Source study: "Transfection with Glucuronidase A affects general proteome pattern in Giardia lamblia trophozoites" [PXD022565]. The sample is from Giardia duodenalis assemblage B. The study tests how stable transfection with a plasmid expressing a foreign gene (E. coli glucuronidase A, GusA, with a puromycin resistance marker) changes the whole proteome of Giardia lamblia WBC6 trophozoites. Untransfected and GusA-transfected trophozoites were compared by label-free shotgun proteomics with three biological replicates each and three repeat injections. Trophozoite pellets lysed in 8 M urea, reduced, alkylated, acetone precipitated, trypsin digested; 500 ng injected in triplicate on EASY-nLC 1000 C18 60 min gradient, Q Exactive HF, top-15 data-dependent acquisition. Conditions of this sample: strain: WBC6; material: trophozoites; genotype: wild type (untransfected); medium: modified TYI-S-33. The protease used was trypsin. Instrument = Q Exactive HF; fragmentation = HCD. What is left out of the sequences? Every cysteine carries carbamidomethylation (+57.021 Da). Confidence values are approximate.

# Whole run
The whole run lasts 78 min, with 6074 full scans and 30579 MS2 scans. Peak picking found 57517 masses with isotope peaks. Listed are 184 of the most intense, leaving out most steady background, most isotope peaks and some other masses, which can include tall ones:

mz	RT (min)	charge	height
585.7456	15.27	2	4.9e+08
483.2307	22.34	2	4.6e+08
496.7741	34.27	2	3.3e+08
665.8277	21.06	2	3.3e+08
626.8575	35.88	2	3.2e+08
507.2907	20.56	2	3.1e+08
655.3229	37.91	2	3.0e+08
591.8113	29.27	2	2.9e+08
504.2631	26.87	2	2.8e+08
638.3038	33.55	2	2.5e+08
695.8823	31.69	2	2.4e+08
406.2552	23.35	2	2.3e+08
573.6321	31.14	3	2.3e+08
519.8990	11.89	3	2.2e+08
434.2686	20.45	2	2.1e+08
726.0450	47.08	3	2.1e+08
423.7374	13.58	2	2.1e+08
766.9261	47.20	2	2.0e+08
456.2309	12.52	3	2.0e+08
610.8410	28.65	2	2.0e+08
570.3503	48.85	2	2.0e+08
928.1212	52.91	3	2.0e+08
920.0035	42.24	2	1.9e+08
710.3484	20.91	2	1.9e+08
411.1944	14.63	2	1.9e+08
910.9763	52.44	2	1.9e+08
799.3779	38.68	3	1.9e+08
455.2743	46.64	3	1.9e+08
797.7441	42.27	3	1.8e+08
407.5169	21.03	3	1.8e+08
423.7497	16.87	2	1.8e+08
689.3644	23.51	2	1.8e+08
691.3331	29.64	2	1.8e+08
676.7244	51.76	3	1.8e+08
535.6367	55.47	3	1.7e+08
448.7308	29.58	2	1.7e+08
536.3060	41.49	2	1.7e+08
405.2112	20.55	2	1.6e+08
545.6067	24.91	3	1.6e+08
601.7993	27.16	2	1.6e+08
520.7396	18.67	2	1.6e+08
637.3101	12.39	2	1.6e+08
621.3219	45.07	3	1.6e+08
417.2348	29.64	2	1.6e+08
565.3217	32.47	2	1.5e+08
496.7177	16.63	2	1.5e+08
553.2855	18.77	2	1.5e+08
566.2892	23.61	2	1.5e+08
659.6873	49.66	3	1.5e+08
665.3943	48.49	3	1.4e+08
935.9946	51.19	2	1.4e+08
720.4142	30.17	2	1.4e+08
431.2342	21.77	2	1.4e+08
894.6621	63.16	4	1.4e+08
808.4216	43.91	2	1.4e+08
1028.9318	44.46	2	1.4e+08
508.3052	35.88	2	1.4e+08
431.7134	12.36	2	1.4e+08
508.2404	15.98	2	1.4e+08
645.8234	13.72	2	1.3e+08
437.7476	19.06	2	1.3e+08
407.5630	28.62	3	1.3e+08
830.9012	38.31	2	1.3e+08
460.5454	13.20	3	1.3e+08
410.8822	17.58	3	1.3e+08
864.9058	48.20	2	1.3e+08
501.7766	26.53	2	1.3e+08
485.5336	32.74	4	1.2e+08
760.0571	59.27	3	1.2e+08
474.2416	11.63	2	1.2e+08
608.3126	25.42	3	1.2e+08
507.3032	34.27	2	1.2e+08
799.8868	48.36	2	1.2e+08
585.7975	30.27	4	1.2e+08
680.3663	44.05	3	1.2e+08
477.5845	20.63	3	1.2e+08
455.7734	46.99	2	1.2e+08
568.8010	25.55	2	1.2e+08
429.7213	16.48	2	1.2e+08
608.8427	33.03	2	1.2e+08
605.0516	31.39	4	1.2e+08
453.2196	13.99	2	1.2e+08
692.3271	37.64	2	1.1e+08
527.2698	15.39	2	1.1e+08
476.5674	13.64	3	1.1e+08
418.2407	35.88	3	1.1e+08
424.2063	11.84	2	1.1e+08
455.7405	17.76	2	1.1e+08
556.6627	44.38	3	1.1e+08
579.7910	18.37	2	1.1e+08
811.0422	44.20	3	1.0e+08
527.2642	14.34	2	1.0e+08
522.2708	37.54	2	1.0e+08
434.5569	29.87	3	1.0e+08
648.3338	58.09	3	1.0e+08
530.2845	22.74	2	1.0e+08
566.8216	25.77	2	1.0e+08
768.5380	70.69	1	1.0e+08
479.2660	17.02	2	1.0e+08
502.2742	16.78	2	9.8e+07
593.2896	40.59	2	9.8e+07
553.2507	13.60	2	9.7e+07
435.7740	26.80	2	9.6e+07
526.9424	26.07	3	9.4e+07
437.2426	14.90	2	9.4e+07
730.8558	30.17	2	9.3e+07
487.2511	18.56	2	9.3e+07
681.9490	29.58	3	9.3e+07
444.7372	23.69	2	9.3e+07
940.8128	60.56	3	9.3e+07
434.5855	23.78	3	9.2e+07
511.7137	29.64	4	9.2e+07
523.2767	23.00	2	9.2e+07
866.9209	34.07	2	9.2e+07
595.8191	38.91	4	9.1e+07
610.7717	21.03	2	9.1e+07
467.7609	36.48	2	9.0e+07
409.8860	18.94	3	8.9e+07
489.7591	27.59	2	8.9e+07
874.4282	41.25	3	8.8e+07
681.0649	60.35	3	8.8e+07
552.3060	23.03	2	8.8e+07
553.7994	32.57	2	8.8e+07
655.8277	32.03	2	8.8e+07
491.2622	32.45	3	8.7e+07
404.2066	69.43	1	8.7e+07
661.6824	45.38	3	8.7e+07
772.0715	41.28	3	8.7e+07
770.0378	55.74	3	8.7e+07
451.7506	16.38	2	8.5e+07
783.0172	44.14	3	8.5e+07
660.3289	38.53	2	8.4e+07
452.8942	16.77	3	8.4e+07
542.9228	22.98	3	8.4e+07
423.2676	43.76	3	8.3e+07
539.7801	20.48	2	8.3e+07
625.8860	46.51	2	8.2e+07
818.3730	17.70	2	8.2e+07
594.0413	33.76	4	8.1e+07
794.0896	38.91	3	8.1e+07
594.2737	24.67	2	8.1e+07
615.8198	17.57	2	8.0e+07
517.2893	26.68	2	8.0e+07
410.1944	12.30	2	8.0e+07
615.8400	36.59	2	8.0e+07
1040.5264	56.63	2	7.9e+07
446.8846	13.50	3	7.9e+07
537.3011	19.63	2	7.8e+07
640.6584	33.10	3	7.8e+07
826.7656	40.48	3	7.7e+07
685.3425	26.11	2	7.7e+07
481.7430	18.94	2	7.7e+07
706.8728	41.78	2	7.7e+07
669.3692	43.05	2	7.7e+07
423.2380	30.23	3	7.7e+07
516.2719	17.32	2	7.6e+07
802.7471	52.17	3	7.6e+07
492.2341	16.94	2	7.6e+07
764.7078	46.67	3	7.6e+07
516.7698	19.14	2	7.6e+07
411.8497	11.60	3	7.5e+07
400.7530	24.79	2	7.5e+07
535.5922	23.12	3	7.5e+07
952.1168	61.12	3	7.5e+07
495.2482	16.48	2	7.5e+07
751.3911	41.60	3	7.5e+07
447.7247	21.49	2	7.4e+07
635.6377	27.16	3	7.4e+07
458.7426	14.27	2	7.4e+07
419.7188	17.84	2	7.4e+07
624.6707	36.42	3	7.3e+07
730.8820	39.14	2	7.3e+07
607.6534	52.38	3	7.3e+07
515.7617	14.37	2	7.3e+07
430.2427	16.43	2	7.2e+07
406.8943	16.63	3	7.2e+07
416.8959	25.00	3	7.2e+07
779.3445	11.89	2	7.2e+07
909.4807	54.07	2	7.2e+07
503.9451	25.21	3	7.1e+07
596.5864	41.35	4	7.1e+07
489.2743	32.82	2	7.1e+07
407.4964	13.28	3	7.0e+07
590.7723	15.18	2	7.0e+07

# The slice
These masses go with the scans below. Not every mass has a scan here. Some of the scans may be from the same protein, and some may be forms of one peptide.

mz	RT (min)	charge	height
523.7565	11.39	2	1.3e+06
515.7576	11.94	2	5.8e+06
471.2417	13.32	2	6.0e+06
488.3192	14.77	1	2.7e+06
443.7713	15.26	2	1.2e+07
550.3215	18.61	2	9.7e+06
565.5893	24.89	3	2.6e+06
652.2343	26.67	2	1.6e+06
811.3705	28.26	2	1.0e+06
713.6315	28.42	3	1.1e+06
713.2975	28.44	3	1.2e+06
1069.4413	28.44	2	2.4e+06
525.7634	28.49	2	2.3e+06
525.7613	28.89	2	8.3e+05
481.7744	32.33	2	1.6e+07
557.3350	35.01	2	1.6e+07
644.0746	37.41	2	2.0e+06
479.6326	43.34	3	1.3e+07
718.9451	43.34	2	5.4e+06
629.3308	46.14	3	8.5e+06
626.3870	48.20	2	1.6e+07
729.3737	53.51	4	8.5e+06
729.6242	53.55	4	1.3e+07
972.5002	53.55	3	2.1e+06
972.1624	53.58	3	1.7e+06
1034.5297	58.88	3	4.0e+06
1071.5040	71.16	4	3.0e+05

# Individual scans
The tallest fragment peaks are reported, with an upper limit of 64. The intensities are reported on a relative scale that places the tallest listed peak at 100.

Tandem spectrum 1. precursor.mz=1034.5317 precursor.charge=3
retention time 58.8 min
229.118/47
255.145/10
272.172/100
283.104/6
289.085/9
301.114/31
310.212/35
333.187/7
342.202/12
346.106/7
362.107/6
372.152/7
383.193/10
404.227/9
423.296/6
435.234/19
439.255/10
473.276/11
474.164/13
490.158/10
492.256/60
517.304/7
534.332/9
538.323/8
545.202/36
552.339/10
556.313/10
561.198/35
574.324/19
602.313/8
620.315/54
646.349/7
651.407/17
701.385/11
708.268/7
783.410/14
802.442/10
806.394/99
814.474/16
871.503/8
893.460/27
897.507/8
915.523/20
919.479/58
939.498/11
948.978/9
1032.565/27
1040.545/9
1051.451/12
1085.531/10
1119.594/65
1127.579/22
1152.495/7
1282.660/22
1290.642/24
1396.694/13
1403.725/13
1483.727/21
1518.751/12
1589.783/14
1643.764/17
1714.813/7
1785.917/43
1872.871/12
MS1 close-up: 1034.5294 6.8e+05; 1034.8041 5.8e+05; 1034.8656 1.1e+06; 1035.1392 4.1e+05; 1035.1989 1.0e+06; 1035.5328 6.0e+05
Call: unidentified

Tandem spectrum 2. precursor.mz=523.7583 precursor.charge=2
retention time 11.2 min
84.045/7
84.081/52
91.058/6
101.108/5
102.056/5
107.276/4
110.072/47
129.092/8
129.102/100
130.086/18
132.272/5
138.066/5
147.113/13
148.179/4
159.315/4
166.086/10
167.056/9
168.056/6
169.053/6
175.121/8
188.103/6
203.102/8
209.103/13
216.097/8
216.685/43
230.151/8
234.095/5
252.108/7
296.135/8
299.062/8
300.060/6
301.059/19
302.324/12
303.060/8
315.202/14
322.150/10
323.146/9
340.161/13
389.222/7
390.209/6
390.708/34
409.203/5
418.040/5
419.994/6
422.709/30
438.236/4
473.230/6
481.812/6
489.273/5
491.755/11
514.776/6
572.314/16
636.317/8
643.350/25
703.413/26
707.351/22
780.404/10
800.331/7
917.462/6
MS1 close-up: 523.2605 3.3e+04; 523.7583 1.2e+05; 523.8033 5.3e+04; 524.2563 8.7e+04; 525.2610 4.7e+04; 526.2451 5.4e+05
Call: TTHAM[+15.9949]VQSR 0.99
Peaks accounted for: 84.045: Imm-Q-NH3; 110.072: Imm-H; 175.121: y1; 203.102: b2; 322.150: b3-H2O; 340.161: b3; 390.209: y3; 390.708: y7-CH4SO²⁺; 422.709: y7²⁺; 473.230: y8²⁺; 489.273: y4; 491.755: prec-CH4SO²⁺; 572.314: y5-CH4SO; 636.317: y5; 643.350: y6-CH4SO; 707.351: y6; 780.404: y7-CH4SO

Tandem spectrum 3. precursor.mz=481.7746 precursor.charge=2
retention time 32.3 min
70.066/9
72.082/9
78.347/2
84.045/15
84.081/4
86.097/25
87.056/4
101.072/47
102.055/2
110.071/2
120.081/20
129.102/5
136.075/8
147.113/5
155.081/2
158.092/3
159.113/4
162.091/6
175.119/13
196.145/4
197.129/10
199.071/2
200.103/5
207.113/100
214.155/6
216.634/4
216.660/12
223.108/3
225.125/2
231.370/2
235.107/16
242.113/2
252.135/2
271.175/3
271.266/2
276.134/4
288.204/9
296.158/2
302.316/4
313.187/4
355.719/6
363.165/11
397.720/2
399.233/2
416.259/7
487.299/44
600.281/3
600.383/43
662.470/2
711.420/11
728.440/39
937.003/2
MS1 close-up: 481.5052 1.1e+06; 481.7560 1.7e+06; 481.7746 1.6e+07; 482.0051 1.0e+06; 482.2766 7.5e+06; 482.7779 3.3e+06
Call: SFQIAQIR 0.99
Peaks accounted for: 84.045: Imm-Q-NH3; 86.097: Imm-L/I; 101.072: Imm-Q; 120.081: Imm-F; 158.092: y1-NH3; 175.119: y1; 200.103: AQ internal; 207.113: a2; 235.107: b2; 271.175: y2-NH3; 276.134: FQ internal; 288.204: y2; 313.187: QIA internal; 363.165: b3; 399.233: y3-NH3; 416.259: y3; 487.299: y4; 600.383: y5; 711.420: y6-NH3; 728.440: y6

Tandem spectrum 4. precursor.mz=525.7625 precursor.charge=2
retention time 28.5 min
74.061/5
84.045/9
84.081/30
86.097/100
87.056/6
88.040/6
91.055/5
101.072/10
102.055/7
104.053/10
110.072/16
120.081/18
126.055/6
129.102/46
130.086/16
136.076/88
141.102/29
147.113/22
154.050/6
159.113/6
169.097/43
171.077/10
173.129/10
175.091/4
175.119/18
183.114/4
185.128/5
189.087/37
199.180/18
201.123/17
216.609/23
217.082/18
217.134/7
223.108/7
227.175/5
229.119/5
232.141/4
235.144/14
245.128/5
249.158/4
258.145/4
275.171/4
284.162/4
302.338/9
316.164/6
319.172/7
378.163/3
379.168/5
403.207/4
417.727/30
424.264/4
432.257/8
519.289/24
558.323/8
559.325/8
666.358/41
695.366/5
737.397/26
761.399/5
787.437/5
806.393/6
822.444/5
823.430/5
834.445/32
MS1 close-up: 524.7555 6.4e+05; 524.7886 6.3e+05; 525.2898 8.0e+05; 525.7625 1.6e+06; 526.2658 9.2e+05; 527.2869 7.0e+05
Call: SEPAFSLSGR 0.99
Peaks accounted for: 84.045: Imm-E-H2O; 86.097: Imm-L/I; 102.055: Imm-E; 120.081: Imm-F; 175.119: y1; 189.087: a2; 217.082: b2; 232.141: y2; 258.145: LSG internal; 316.164: PAF internal; 319.172: y3; 417.727: y8²⁺; 432.257: y4; 519.289: y5; 666.358: y6; 737.397: y7; 834.445: y8

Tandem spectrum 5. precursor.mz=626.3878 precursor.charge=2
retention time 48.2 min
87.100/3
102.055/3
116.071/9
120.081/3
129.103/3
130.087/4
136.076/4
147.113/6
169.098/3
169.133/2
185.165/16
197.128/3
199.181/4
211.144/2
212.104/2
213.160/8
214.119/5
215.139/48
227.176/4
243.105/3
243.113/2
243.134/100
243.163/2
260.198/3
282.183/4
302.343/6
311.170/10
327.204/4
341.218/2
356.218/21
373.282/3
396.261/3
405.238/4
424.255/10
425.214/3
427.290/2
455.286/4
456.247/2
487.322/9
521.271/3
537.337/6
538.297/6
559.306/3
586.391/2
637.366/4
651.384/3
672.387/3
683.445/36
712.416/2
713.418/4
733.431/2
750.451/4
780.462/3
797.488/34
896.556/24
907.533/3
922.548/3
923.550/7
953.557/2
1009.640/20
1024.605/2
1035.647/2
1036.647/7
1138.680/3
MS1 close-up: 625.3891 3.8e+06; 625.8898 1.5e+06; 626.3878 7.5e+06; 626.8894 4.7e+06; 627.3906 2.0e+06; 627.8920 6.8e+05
Call: IEIVNPVNLIK 0.99
Peaks accounted for: 102.055: Imm-E; 129.103: y1-H2O; 130.087: y1-NH3; 147.113: y1; 169.133: PV-CO internal; 185.165: IV-CO internal; 197.128: PV internal; 199.181: LI-CO internal; 212.104: NP internal; 213.160: IV internal; 214.119: VN internal; 215.139: a2; 227.176: LI internal; 243.134: b2; 260.198: y2; 311.170: VNP internal; 327.204: IVN internal; 341.218: NLI internal; 356.218: b3; 373.282: y3; 424.255: IVNP internal; 425.214: NPVN internal; 427.290: a4; 455.286: b4; 456.247: EIVN internal; 487.322: y4; 537.337: PVNLI internal; 586.391: y5; 683.445: y6; 780.462: y7-NH3; 797.488: y7; 896.556: y8; 1009.640: y9; 1138.680: y10

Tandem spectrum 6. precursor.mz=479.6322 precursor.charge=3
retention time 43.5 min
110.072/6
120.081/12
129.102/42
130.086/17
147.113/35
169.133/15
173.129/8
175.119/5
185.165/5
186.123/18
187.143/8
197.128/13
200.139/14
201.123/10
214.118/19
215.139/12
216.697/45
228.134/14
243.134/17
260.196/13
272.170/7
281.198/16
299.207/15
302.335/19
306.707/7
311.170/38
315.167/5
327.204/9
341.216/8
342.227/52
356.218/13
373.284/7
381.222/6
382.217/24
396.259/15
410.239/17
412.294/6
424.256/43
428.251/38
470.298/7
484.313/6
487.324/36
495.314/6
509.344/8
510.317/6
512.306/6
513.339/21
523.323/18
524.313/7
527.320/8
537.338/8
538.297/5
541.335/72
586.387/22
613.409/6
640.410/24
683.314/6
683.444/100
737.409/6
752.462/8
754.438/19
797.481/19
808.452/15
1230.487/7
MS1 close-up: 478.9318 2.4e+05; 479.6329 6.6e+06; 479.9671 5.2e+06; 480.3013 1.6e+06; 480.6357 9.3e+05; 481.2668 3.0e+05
Against scan 5, the neutral mass is about 185.11 Da heavier. The peaks in common include that scan's y1, y2, y3, y4, y5, y6 and y7. Moved by the same mass: scan 5's b2 to 428.251 (b4 here), b3 to 541.335 (b5 here), b4 to 640.410 (b6 here).
Call: GKIEIVNPVNLIK 0.99
Peaks accounted for: 129.102: y1-H2O; 130.086: y1-NH3; 147.113: y1; 169.133: PV-CO internal; 186.123: b2; 187.143: y3²⁺; 197.128: PV internal; 200.139: NL-CO internal; 214.118: VN internal; 215.139: IE-CO internal; 228.134: NL internal; 243.134: IE internal; 260.196: y2; 281.198: b3-H2O; 299.207: b3; 311.170: VNP internal; 327.204: IVN internal; 341.216: NLI internal; 342.227: y6²⁺; 356.218: IEI internal; 373.284: y3; 410.239: b4-H2O; 424.256: IVNP internal; 428.251: b4; 470.298: y4-NH3; 484.313: KIEI internal; 487.324: y4; 513.339: a5; 523.323: b5-H2O; 524.313: b5-NH3; 537.338: PVNLI internal; 541.335: b5; 586.387: y5; 640.410: b6; 683.444: y6; 737.409: b7-NH3; 754.438: b7; 797.481: y7

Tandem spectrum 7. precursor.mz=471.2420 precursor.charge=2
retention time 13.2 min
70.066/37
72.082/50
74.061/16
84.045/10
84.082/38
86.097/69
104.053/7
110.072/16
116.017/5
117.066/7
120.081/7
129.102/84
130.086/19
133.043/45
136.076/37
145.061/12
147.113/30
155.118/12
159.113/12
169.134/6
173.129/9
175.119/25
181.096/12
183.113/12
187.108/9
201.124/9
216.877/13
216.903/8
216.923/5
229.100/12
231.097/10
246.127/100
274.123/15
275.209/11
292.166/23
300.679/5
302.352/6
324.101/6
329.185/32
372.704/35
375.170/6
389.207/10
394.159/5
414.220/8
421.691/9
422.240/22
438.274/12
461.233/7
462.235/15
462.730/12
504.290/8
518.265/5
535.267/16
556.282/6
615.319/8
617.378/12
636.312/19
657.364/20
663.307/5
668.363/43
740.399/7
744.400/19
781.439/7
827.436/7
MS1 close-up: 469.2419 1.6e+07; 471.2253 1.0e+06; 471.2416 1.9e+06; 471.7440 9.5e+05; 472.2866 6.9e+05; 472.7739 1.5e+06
Call: CLTEYKK 0.99
Peaks accounted for: 74.061: Imm-T; 84.045: Imm-E-H2O; 84.082: Imm-K-NH3; 86.097: Imm-L/I; 129.102: y1-H2O; 130.086: y1-NH3; 133.043: a1; 136.076: Imm-Y; 147.113: y1; 246.127: a2; 274.123: b2; 275.209: y2; 375.170: b3; 394.159: TEY internal; 438.274: y3; 462.235: prec-H2O²⁺; 462.730: prec-NH3²⁺; 668.363: y5; 781.439: y6

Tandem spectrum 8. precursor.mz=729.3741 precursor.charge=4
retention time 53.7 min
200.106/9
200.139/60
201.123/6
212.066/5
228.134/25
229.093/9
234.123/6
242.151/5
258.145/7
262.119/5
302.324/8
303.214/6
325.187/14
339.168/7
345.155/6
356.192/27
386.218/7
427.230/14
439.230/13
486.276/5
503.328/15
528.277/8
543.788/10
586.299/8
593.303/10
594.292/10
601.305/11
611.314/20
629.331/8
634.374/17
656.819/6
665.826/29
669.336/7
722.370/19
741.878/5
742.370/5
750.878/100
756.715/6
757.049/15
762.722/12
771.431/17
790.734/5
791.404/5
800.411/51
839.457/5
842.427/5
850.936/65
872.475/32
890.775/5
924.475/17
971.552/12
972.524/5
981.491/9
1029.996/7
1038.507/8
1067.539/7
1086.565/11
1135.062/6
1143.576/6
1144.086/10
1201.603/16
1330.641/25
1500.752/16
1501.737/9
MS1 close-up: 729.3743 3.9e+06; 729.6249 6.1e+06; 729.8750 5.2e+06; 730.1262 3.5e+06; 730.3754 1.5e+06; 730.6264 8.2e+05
Call: NLQATTPLNNFTVGIEDDVTHMSLKR 0.99
Peaks accounted for: 200.139: a2; 201.123: TV internal; 228.134: b2; 229.093: NN internal; 234.123: NF-CO internal; 242.151: LQ internal; 258.145: TVG internal; 262.119: NF internal; 303.214: y2; 325.187: PLN internal; 339.168: b3-NH3; 356.192: b3; 386.218: y6²⁺; 427.230: b4; 439.230: PLNN internal; 486.276: y8²⁺; 503.328: y4; 528.277: b5; 543.788: y9²⁺; 586.299: PLNNF internal; 601.305: y10²⁺; 611.314: b6-H2O; 629.331: b6; 634.374: y5; 656.819: y11-H2O²⁺; 665.826: y11²⁺; 722.370: y12²⁺; 741.878: y13-H2O²⁺; 742.370: y13-NH3²⁺; 750.878: y13²⁺; 762.722: y20³⁺; 771.431: y6; 791.404: y14-H2O²⁺; 800.411: y14²⁺; 839.457: b8; 842.427: y15-NH3²⁺; 850.936: y15²⁺; 872.475: y7; 924.475: y16²⁺; 971.552: y8; 981.491: y17²⁺; 1029.996: y18-NH3²⁺; 1038.507: y18²⁺; 1067.539: b10; 1086.565: y9; 1135.062: y20-NH3²⁺; 1143.576: y20²⁺; 1144.086: y20²⁺+i; 1201.603: y10; 1330.641: y11; 1500.752: y13

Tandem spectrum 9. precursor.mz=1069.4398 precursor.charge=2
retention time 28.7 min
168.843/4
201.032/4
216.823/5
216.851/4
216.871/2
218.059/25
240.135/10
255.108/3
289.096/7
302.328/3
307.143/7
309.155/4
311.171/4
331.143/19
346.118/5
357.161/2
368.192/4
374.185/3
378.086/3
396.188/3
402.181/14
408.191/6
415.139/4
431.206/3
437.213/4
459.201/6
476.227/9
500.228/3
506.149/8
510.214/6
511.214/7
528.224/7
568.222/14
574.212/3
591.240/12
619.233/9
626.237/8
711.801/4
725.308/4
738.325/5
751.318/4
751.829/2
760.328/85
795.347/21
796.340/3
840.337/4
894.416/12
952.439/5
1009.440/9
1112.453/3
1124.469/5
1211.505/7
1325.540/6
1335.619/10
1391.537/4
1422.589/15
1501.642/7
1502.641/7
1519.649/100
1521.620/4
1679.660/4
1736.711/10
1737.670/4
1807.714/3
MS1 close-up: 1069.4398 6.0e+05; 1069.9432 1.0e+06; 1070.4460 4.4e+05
Call: GCIAGCPPNSDDVGGICTCK 0.99
Peaks accounted for: 218.059: b2; 289.096: AGC internal; 307.143: y2; 309.155: PPN internal; 331.143: b3; 374.185: a4; 396.188: PPNS internal; 402.181: b4; 408.191: y3; 431.206: a5; 459.201: b5; 511.214: PPNSD internal; 568.222: y4; 591.240: a6; 619.233: b6; 626.237: PPNSDD internal; 711.801: y13²⁺; 738.325: y6; 751.318: y14-H2O²⁺; 760.328: y14²⁺; 795.347: y7; 840.337: y15²⁺; 894.416: y8; 1009.440: y9; 1124.469: y10; 1211.505: y11; 1325.540: y12; 1422.589: y13; 1501.642: y14-H2O; 1502.641: y14-H2O+i; 1519.649: y14; 1679.660: y15; 1736.711: y16

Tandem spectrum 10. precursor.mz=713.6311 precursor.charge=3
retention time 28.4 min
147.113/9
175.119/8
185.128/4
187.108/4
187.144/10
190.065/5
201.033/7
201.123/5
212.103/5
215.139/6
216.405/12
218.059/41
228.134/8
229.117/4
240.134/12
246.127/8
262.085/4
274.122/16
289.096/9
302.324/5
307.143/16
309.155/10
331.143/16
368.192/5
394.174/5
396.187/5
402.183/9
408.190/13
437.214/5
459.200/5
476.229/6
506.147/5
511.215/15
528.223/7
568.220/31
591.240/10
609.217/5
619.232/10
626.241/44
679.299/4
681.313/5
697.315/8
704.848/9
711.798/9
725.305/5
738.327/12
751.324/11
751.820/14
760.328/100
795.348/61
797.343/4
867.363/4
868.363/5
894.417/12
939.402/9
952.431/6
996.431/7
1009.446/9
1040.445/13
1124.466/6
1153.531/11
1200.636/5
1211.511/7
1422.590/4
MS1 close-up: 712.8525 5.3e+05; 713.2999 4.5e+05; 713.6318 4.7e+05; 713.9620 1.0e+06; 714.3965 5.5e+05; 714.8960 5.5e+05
Call: GCIAGCPPNSDDVGGICTCK isolated at M+1 0.99
Peaks accounted for: 147.113: y1; 185.128: IA internal; 190.065: a2; 212.103: PN internal; 218.059: b2; 228.134: GGI internal; 246.127: CI-CO internal; 262.085: CT internal; 274.122: CI internal; 289.096: AGC internal; 307.143: y2; 309.155: PPN internal; 331.143: b3; 396.187: PPNS internal; 402.183: b4; 408.190: y3; 459.200: b5; 511.215: PPNSD internal; 568.220: y4; 591.240: a6; 619.232: b6; 626.241: PPNSDD internal; 681.313: y5; 711.798: y13²⁺; 738.327: y6; 751.324: y14-H2O²⁺; 751.820: y14-NH3²⁺; 760.328: y14²⁺; 795.348: y7; 894.417: y8; 1009.446: y9; 1124.466: y10; 1211.511: y11; 1422.590: y13

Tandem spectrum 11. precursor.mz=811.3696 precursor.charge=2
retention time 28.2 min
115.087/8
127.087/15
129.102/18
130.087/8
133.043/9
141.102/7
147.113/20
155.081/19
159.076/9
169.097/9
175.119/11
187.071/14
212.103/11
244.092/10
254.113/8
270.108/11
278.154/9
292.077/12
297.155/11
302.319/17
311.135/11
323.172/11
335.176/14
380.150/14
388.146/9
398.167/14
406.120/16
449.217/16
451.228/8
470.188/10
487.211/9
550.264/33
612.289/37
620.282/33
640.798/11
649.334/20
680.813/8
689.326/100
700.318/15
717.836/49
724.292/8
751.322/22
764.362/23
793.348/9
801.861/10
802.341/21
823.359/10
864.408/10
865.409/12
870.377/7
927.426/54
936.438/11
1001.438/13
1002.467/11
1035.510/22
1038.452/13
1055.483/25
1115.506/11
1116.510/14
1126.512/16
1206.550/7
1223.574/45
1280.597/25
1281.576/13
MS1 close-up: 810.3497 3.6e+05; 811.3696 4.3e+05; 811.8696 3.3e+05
Call: DAGPGPAQYDVTNGMK isolated at M+1 0.99
Peaks accounted for: 127.087: GP-CO internal; 129.102: y1-H2O; 130.087: y1-NH3; 141.102: PA-CO internal; 147.113: y1; 155.081: GP internal; 159.076: a2; 169.097: PA internal; 187.071: b2; 212.103: GPG internal; 244.092: b3; 278.154: y2; 297.155: PAQ internal; 323.172: PGPA internal; 335.176: y3; 398.167: b5; 449.217: y4; 451.228: PGPAQ internal; 550.264: y5; 612.289: y11²⁺; 640.798: y12²⁺; 649.334: y6; 680.813: y13-NH3²⁺; 689.326: y13²⁺; 717.836: y14²⁺; 764.362: y7; 801.861: prec-H2O²⁺; 927.426: y8; 1038.452: y9-NH3; 1055.483: y9; 1126.512: y10; 1206.550: y11-NH3; 1223.574: y11; 1280.597: y12

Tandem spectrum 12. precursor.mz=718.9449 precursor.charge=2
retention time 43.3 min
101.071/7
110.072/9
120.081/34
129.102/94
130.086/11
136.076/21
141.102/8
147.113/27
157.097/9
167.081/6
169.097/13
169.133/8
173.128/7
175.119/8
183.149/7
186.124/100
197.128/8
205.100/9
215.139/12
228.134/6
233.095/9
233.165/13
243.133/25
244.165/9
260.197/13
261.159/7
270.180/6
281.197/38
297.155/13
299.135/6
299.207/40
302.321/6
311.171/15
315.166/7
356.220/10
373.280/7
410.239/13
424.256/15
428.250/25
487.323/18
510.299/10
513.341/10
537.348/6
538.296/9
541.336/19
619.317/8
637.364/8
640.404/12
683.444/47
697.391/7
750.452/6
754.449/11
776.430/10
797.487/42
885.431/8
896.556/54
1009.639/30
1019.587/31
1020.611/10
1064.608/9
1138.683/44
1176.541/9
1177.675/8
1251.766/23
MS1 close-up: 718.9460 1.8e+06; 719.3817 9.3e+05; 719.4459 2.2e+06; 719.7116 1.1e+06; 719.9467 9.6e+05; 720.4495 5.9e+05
The same neutral mass as scan 6, in a different charge state and at about the same time. The peaks in common include that scan's b6, b7, y1, y2, y3, y4, y6 and y7.
Call: GKIEIVNPVNLIK 0.99
Peaks accounted for: 129.102: y1-H2O; 130.086: y1-NH3; 147.113: y1; 169.097: b2-NH3; 169.133: PV-CO internal; 186.124: b2; 197.128: PV internal; 215.139: IE-CO internal; 228.134: NL internal; 243.133: IE internal; 260.197: y2; 281.197: b3-H2O; 299.207: b3; 311.171: VNP internal; 356.220: IEI internal; 373.280: y3; 410.239: b4-H2O; 424.256: IVNP internal; 428.250: b4; 487.323: y4; 513.341: a5; 541.336: b5; 640.404: b6; 683.444: y6; 754.449: b7; 797.487: y7; 896.556: y8; 1009.639: y9; 1064.608: b10; 1138.683: y10; 1251.766: y11

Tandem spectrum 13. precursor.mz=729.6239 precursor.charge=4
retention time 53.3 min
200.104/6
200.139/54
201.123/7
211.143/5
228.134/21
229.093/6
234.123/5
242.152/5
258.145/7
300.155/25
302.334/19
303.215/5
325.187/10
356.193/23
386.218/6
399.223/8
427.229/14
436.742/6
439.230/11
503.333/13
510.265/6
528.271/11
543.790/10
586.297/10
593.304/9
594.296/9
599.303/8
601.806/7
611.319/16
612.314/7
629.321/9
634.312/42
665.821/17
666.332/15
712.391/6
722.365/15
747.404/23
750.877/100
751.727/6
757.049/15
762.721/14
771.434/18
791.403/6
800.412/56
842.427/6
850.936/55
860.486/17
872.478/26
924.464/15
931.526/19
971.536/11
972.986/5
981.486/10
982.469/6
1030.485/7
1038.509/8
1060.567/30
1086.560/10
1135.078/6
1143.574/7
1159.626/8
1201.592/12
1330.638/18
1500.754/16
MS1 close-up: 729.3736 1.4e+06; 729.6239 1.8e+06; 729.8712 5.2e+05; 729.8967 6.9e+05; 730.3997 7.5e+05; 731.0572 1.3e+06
Call: NLQATTPLNNFTVGIEDDVTHMSLKR isolated at M+1 0.99
Peaks accounted for: 200.104: QA internal; 200.139: a2; 201.123: TV internal; 211.143: PL internal; 228.134: b2; 229.093: NN internal; 242.152: LQ internal; 258.145: TVG internal; 300.155: TTP internal; 303.215: y2; 325.187: PLN internal; 356.193: b3; 386.218: y6²⁺; 399.223: VGIE internal; 427.229: b4; 436.742: y7²⁺; 439.230: PLNN internal; 503.333: y4; 510.265: b5-H2O; 528.271: b5; 543.790: y9²⁺; 586.297: PLNNF internal; 611.319: b6-H2O; 629.321: b6; 665.821: y11²⁺; 722.365: y12²⁺; 750.877: y13²⁺; 762.721: y20³⁺; 771.434: y6; 791.403: y14-H2O²⁺; 800.412: y14²⁺; 842.427: y15-NH3²⁺; 850.936: y15²⁺; 872.478: y7; 924.464: y16²⁺; 971.536: y8; 972.986: y17-NH3²⁺; 981.486: y17²⁺; 1038.509: y18²⁺; 1086.560: y9; 1135.078: y20-NH3²⁺; 1143.574: y20²⁺; 1201.592: y10; 1330.638: y11; 1500.754: y13

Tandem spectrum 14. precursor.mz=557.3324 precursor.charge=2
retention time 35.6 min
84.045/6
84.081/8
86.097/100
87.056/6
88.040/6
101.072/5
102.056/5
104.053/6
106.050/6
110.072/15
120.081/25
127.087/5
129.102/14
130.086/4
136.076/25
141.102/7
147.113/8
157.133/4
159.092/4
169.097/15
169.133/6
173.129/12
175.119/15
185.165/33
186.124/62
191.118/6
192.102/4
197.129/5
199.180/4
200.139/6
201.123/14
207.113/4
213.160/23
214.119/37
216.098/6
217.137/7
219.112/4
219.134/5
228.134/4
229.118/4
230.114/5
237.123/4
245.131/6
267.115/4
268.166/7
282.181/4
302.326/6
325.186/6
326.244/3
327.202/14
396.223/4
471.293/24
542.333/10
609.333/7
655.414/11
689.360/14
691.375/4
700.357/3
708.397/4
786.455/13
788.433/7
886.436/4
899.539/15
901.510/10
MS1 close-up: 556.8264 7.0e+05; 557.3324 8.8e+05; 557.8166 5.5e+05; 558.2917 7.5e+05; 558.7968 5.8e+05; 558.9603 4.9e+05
Call: NVIMLAPAGVK isolated at M+1 0.85; other 0.15
Peaks accounted for: 84.081: Imm-K-NH3; 86.097: Imm-L/I; 87.056: a1; 104.053: Imm-M; 129.102: y1-H2O; 130.086: y1-NH3; 141.102: AP-CO internal; 147.113: y1; 169.097: AP internal; 185.165: VI-CO internal; 186.124: a2; 213.160: VI internal; 214.119: b2; 217.137: IM-CO internal; 228.134: AGV internal; 245.131: IM internal; 282.181: LAP internal; 325.186: PAGV internal; 327.202: b3; 471.293: y5; 542.333: y6; 655.414: y7; 786.455: y8; 899.539: y9

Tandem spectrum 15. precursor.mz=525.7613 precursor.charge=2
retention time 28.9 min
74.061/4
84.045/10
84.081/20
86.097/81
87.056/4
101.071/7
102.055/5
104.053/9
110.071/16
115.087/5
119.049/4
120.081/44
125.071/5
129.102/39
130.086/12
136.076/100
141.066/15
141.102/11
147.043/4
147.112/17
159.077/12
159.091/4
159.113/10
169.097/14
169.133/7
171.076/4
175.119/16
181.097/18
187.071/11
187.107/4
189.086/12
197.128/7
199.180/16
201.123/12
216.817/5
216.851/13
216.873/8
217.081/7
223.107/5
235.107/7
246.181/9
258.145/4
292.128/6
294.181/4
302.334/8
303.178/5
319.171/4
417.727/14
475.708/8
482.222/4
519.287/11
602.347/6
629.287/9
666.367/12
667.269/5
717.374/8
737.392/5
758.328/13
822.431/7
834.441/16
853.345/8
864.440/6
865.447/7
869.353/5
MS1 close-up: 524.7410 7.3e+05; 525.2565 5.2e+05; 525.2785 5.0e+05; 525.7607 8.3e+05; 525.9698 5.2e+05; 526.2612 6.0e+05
The same precursor as scan 4 and at about the same time. The peaks in common include that scan's b2, y1, y3, y5, y7, y8 and y8²⁺.
Call: SEPAFSLSGR 0.80; ADFDNLEVK 0.10
Another sequence also explains some of the peaks.
Peaks accounted for under the best match: 84.045: Imm-E-H2O; 86.097: Imm-L/I; 102.055: Imm-E; 120.081: Imm-F; 175.119: y1; 189.086: a2; 217.081: b2; 258.145: LSG internal; 319.171: y3; 417.727: y8²⁺; 519.287: y5; 737.392: y7; 834.441: y8

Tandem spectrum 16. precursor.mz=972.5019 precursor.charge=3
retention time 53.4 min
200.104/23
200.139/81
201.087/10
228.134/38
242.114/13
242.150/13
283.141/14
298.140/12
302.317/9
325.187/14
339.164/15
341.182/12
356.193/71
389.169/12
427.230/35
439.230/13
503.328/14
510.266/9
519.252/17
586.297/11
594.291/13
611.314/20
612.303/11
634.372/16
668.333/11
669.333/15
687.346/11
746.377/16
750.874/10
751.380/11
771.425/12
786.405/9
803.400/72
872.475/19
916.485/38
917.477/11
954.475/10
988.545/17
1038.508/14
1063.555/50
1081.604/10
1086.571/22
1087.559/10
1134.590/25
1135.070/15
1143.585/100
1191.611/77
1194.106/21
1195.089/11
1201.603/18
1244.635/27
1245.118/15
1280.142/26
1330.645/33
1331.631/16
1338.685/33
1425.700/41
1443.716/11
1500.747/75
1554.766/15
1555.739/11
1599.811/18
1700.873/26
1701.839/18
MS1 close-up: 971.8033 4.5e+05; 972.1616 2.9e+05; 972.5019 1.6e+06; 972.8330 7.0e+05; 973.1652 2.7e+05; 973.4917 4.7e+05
Call: NLQATTPLNNFTVGIEDDVTHMSLKR isolated at M+1 0.99
Peaks accounted for: 200.104: QA internal; 200.139: a2; 228.134: b2; 242.150: LQ internal; 325.187: PLN internal; 339.164: b3-NH3; 356.193: b3; 427.230: b4; 439.230: PLNN internal; 503.328: y4; 510.266: b5-H2O; 586.297: PLNNF internal; 611.314: b6-H2O; 612.303: b6-NH3; 634.372: y5; 687.346: PLNNFT internal; 750.874: y13²⁺; 751.380: y13²⁺+i; 771.425: y6; 872.475: y7; 1038.508: y18²⁺; 1086.571: y9; 1134.590: y20-H2O²⁺; 1135.070: y20-NH3²⁺; 1143.585: y20²⁺; 1194.106: y21²⁺; 1201.603: y10; 1244.635: y22²⁺; 1280.142: y23²⁺; 1330.645: y11; 1425.700: y12-H2O; 1443.716: y12; 1500.747: y13; 1599.811: y14; 1700.873: y15

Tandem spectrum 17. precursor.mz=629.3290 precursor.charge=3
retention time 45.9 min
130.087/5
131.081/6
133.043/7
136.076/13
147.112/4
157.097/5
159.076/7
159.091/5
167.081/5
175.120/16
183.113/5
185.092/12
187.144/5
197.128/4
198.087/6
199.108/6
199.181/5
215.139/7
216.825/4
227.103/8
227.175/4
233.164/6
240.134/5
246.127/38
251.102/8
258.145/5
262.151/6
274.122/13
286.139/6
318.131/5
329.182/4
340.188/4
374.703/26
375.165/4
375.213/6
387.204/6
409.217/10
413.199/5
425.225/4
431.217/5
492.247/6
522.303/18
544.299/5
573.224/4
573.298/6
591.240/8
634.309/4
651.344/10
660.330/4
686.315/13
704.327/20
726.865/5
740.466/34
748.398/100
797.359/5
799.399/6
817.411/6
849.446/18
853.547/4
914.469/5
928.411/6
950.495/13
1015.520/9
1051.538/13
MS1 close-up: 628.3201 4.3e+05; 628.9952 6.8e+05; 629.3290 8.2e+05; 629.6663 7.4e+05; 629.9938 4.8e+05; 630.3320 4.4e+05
Call: LLFHTIILDCSPVDSR 0.40; other 0.60
Peaks accounted for: 133.043: Imm-C(cam); 175.120: y1; 199.181: a2; 227.175: b2; 262.151: y2; 573.298: y5; 660.330: y6

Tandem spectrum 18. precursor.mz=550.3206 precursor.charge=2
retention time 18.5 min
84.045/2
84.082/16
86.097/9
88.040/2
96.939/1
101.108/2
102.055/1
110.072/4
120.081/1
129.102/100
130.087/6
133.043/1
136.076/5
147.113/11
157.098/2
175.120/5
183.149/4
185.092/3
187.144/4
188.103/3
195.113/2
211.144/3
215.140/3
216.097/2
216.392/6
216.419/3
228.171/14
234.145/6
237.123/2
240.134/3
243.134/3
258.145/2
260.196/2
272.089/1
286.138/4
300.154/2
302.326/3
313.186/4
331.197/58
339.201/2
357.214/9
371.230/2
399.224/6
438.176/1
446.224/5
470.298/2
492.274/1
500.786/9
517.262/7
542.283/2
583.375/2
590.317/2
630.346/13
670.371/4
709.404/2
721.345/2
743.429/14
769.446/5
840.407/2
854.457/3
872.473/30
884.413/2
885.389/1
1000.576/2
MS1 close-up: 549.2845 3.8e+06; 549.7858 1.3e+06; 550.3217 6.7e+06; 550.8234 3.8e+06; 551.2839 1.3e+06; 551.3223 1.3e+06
Call: VKEILADPSK 0.99
Peaks accounted for: 84.045: Imm-E-H2O; 84.082: Imm-K-NH3; 86.097: Imm-L/I; 88.040: Imm-D; 101.108: Imm-K; 102.055: Imm-E; 129.102: y1-H2O; 130.087: y1-NH3; 147.113: y1; 157.098: PS-CO internal; 185.092: PS internal; 211.144: b2-NH3; 215.140: EI-CO internal; 228.171: b2; 234.145: y2; 240.134: KE-H2O internal; 243.134: EI internal; 258.145: KE internal; 300.154: LAD internal; 313.186: y3-H2O; 331.197: y3; 339.201: b3-H2O; 357.214: b3; 371.230: KEI internal; 446.224: y4; 470.298: b4; 492.274: y9-NH3²⁺; 500.786: y9²⁺; 517.262: y5; 630.346: y6; 743.429: y7; 769.446: b7; 854.457: y8-H2O; 872.473: y8; 1000.576: y9

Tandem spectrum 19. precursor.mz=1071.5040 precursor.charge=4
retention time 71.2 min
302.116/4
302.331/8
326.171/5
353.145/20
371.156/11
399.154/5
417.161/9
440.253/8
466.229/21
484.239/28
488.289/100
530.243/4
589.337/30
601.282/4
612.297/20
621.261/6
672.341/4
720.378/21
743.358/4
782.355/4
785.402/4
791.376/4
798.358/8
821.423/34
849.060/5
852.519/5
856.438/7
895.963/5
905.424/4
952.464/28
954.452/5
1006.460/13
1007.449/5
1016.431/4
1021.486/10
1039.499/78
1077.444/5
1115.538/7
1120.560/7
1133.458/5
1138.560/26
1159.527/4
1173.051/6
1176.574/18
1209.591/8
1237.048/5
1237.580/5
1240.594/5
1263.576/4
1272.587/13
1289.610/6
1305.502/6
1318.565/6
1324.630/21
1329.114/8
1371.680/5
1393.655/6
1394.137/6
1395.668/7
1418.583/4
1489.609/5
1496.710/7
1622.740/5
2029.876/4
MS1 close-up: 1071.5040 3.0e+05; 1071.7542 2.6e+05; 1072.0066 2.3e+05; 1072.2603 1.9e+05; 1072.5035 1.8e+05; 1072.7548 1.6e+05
Call: GDPTIQGESMCELAAQLIDKADEALETADAVSMTMTPLMK isolated at M+1 0.98
Peaks accounted for: 353.145: b4-H2O; 371.156: b4; 417.161: ETAD internal; 466.229: b5-H2O; 484.239: b5; 488.289: y4; 589.337: y5; 612.297: b6; 720.378: y6; 798.358: b8; 821.423: y7; 952.464: y8; 1016.431: b10; 1021.486: y9-H2O; 1039.499: y9; 1120.560: y10-H2O; 1138.560: y10; 1209.591: y11; 1237.048: b23²⁺; 1263.576: b24-H2O²⁺; 1272.587: b24²⁺; 1305.502: b12; 1324.630: y12; 1329.114: b25²⁺; 1393.655: b26²⁺; 1395.668: y13; 1418.583: b13; 1489.609: b14; 1496.710: y14

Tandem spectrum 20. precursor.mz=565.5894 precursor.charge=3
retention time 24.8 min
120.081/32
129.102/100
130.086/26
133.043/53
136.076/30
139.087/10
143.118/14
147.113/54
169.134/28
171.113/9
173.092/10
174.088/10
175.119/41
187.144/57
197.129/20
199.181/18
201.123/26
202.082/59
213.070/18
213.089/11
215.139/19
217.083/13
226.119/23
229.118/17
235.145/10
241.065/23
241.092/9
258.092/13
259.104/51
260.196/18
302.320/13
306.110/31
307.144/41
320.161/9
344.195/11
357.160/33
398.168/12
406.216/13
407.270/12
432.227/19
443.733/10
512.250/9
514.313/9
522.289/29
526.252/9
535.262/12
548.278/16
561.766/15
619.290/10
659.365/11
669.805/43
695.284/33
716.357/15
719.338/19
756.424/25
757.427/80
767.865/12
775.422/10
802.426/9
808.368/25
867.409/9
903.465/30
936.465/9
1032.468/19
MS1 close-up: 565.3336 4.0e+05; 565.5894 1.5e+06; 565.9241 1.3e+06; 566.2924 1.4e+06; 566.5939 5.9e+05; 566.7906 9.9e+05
Call: CPVTDADKLCEVCK 0.99
Peaks accounted for: 129.102: y1-H2O; 130.086: y1-NH3; 133.043: a1; 147.113: y1; 258.092: b2; 307.144: y2; 357.160: b3; 406.216: y3; 512.250: y13³⁺; 526.252: y8²⁺; 535.262: y4; 561.766: y9²⁺; 619.290: y10²⁺; 669.805: y11²⁺; 695.284: y5; 719.338: y12²⁺; 767.865: y13²⁺; 808.368: y6; 936.465: y7

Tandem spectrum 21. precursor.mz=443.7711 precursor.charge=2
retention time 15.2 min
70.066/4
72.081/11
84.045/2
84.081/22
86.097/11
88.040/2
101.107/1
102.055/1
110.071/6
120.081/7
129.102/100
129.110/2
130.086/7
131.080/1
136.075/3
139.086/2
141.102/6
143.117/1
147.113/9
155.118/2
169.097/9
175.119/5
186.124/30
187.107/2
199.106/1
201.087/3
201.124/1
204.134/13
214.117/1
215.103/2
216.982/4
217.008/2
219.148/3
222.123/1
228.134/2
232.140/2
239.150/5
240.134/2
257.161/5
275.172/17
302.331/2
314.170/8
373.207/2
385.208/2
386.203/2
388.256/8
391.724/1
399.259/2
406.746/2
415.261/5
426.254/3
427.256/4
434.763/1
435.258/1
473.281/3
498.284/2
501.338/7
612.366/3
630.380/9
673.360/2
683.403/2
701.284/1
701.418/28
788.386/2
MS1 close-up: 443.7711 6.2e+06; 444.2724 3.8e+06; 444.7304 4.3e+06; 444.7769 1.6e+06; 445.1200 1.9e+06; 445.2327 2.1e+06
Call: GKAELLAGK 0.99
Peaks accounted for: 84.045: Imm-E-H2O; 84.081: Imm-K-NH3; 86.097: Imm-L/I; 101.107: Imm-K; 102.055: Imm-E; 129.102: y1-H2O; 130.086: y1-NH3; 147.113: y1; 169.097: b2-NH3; 186.124: b2; 187.107: y2-NH3; 201.087: AE internal; 204.134: y2; 239.150: b3-H2O; 240.134: b3-NH3; 257.161: b3; 275.172: y3; 314.170: AEL internal; 386.203: b4; 388.256: y4; 406.746: y8-NH3²⁺; 415.261: y8²⁺; 427.256: AELL internal; 434.763: prec-H2O²⁺; 435.258: prec-NH3²⁺; 501.338: y5; 612.366: b6; 630.380: y6; 683.403: b7; 701.418: y7

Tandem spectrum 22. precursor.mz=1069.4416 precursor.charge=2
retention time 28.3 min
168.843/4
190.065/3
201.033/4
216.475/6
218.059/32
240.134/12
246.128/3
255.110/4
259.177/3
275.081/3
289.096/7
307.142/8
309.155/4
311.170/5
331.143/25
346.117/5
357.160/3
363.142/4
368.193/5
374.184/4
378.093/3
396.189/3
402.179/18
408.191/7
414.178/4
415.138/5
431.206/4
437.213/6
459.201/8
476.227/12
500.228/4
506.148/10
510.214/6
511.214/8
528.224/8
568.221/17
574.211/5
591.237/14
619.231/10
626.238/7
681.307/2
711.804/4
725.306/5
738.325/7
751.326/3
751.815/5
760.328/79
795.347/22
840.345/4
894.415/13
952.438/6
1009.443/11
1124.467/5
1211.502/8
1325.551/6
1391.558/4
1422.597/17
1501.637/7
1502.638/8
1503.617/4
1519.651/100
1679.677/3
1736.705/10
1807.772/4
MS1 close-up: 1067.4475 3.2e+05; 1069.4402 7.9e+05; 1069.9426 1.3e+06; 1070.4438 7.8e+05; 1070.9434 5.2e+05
Same precursor as scan 9 and at about the same time. Recurring here: scan 9's y12, y13, y13²⁺, y14, y14²⁺, y15, y15²⁺ and y16.
Call: GCIAGCPPNSDDVGGICTCK 0.99
Peaks accounted for: 190.065: a2; 218.059: b2; 289.096: AGC internal; 307.142: y2; 309.155: PPN internal; 331.143: b3; 374.184: a4; 396.189: PPNS internal; 402.179: b4; 408.191: y3; 431.206: a5; 459.201: b5; 511.214: PPNSD internal; 568.221: y4; 591.237: a6; 619.231: b6; 626.238: PPNSDD internal; 681.307: y5; 711.804: y13²⁺; 738.325: y6; 751.326: y14-H2O²⁺; 751.815: y14-NH3²⁺; 760.328: y14²⁺; 795.347: y7; 840.345: y15²⁺; 894.415: y8; 1009.443: y9; 1124.467: y10; 1211.502: y11; 1325.551: y12; 1422.597: y13; 1501.637: y14-H2O; 1502.638: y14-H2O+i; 1519.651: y14; 1679.677: y15; 1736.705: y16

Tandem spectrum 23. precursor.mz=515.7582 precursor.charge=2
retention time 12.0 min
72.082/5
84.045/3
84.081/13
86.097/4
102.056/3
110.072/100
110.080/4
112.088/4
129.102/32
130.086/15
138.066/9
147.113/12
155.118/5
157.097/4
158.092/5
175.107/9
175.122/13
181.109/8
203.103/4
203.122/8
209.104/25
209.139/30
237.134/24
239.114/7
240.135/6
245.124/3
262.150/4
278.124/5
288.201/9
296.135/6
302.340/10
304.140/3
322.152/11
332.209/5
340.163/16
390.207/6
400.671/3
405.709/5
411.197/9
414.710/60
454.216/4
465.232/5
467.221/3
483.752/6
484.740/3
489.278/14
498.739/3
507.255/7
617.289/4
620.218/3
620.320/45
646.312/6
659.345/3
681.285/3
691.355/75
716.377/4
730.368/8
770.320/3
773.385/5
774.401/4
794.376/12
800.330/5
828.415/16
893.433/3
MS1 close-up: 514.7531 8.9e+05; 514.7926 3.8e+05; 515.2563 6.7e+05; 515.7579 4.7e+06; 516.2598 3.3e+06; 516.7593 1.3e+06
Against scan 2, this peptide measures about 16.00 Da lighter. Shared peaks include that scan's b2, b3, y1, y3 and y4. Shifted by that mass, divided by the ion's charge: scan 2's y5 to 620.320, y6 to 691.355, y7²⁺ to 414.710, y8²⁺ to 465.232.
Call: TTHAMVQSR 0.99
Peaks accounted for: 72.082: Imm-V; 84.045: Imm-Q-NH3; 110.072: Imm-H; 112.088: Imm-R-NH3; 158.092: y1-NH3; 175.107: a2; 175.122: y1; 181.109: HA-CO internal; 203.103: b2; 209.104: HA internal; 239.114: TH internal; 245.124: y2-NH3; 262.150: y2; 322.152: b3-H2O; 340.163: b3; 390.207: y3; 405.709: y7-H2O²⁺; 411.197: b4; 414.710: y7²⁺; 465.232: y8²⁺; 489.278: y4; 620.320: y5; 691.355: y6; 828.415: y7

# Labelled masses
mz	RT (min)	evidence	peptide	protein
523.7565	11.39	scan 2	TTHAM[+15.9949]VQSR	-
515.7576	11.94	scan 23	TTHAMVQSR	-
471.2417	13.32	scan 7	CLTEYKK	60S acidic ribosomal protein P0 (A0A132NS07)
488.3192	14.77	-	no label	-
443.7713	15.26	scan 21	GKAELLAGK	60S acidic ribosomal protein P0 (A0A132NS07)
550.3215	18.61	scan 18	VKEILADPSK	60S acidic ribosomal protein P0 (A0A132NS07)
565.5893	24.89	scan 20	CPVTDADKLCEVCK	-
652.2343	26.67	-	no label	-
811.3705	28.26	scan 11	DAGPGPAQYDVTNGMK isolated at M+1	-
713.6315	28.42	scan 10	GCIAGCPPNSDDVGGICTCK isolated at M+1	-
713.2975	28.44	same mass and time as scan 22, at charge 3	GCIAGCPPNSDDVGGICTCK	-
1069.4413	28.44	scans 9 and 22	GCIAGCPPNSDDVGGICTCK	-
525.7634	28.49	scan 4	SEPAFSLSGR	-
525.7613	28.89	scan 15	SEPAFSLSGR (uncertain)	-
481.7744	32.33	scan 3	SFQIAQIR	60S acidic ribosomal protein P0 (A0A132NS07)
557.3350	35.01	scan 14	NVIMLAPAGVK isolated at M+1	-
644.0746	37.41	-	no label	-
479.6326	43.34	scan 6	GKIEIVNPVNLIK	60S acidic ribosomal protein P0 (A0A132NS07)
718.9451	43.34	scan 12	GKIEIVNPVNLIK	60S acidic ribosomal protein P0 (A0A132NS07)
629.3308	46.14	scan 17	LLFHTIILDCSPVDSR (only a guess)	-
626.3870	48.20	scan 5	IEIVNPVNLIK	60S acidic ribosomal protein P0 (A0A132NS07)
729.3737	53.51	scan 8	NLQATTPLNNFTVGIEDDVTHMSLKR	-
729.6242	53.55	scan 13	NLQATTPLNNFTVGIEDDVTHMSLKR isolated at M+1	-
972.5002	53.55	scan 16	NLQATTPLNNFTVGIEDDVTHMSLKR isolated at M+1	-
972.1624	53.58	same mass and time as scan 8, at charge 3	NLQATTPLNNFTVGIEDDVTHMSLKR	-
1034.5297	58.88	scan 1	no label	-
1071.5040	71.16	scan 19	GDPTIQGESMCELAAQLIDKADEALETADAVSMTMTPLMK isolated at M+1	-

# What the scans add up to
- Scans 3, 5, 6, 7, 12, 18 and 21: 6 peptides of 60S acidic ribosomal protein P0 (QR46_3203, A0A132NS07). These scans cover residues 23-29, 40-47, 52-60, 151-163 and 267-276 of its 326 residues.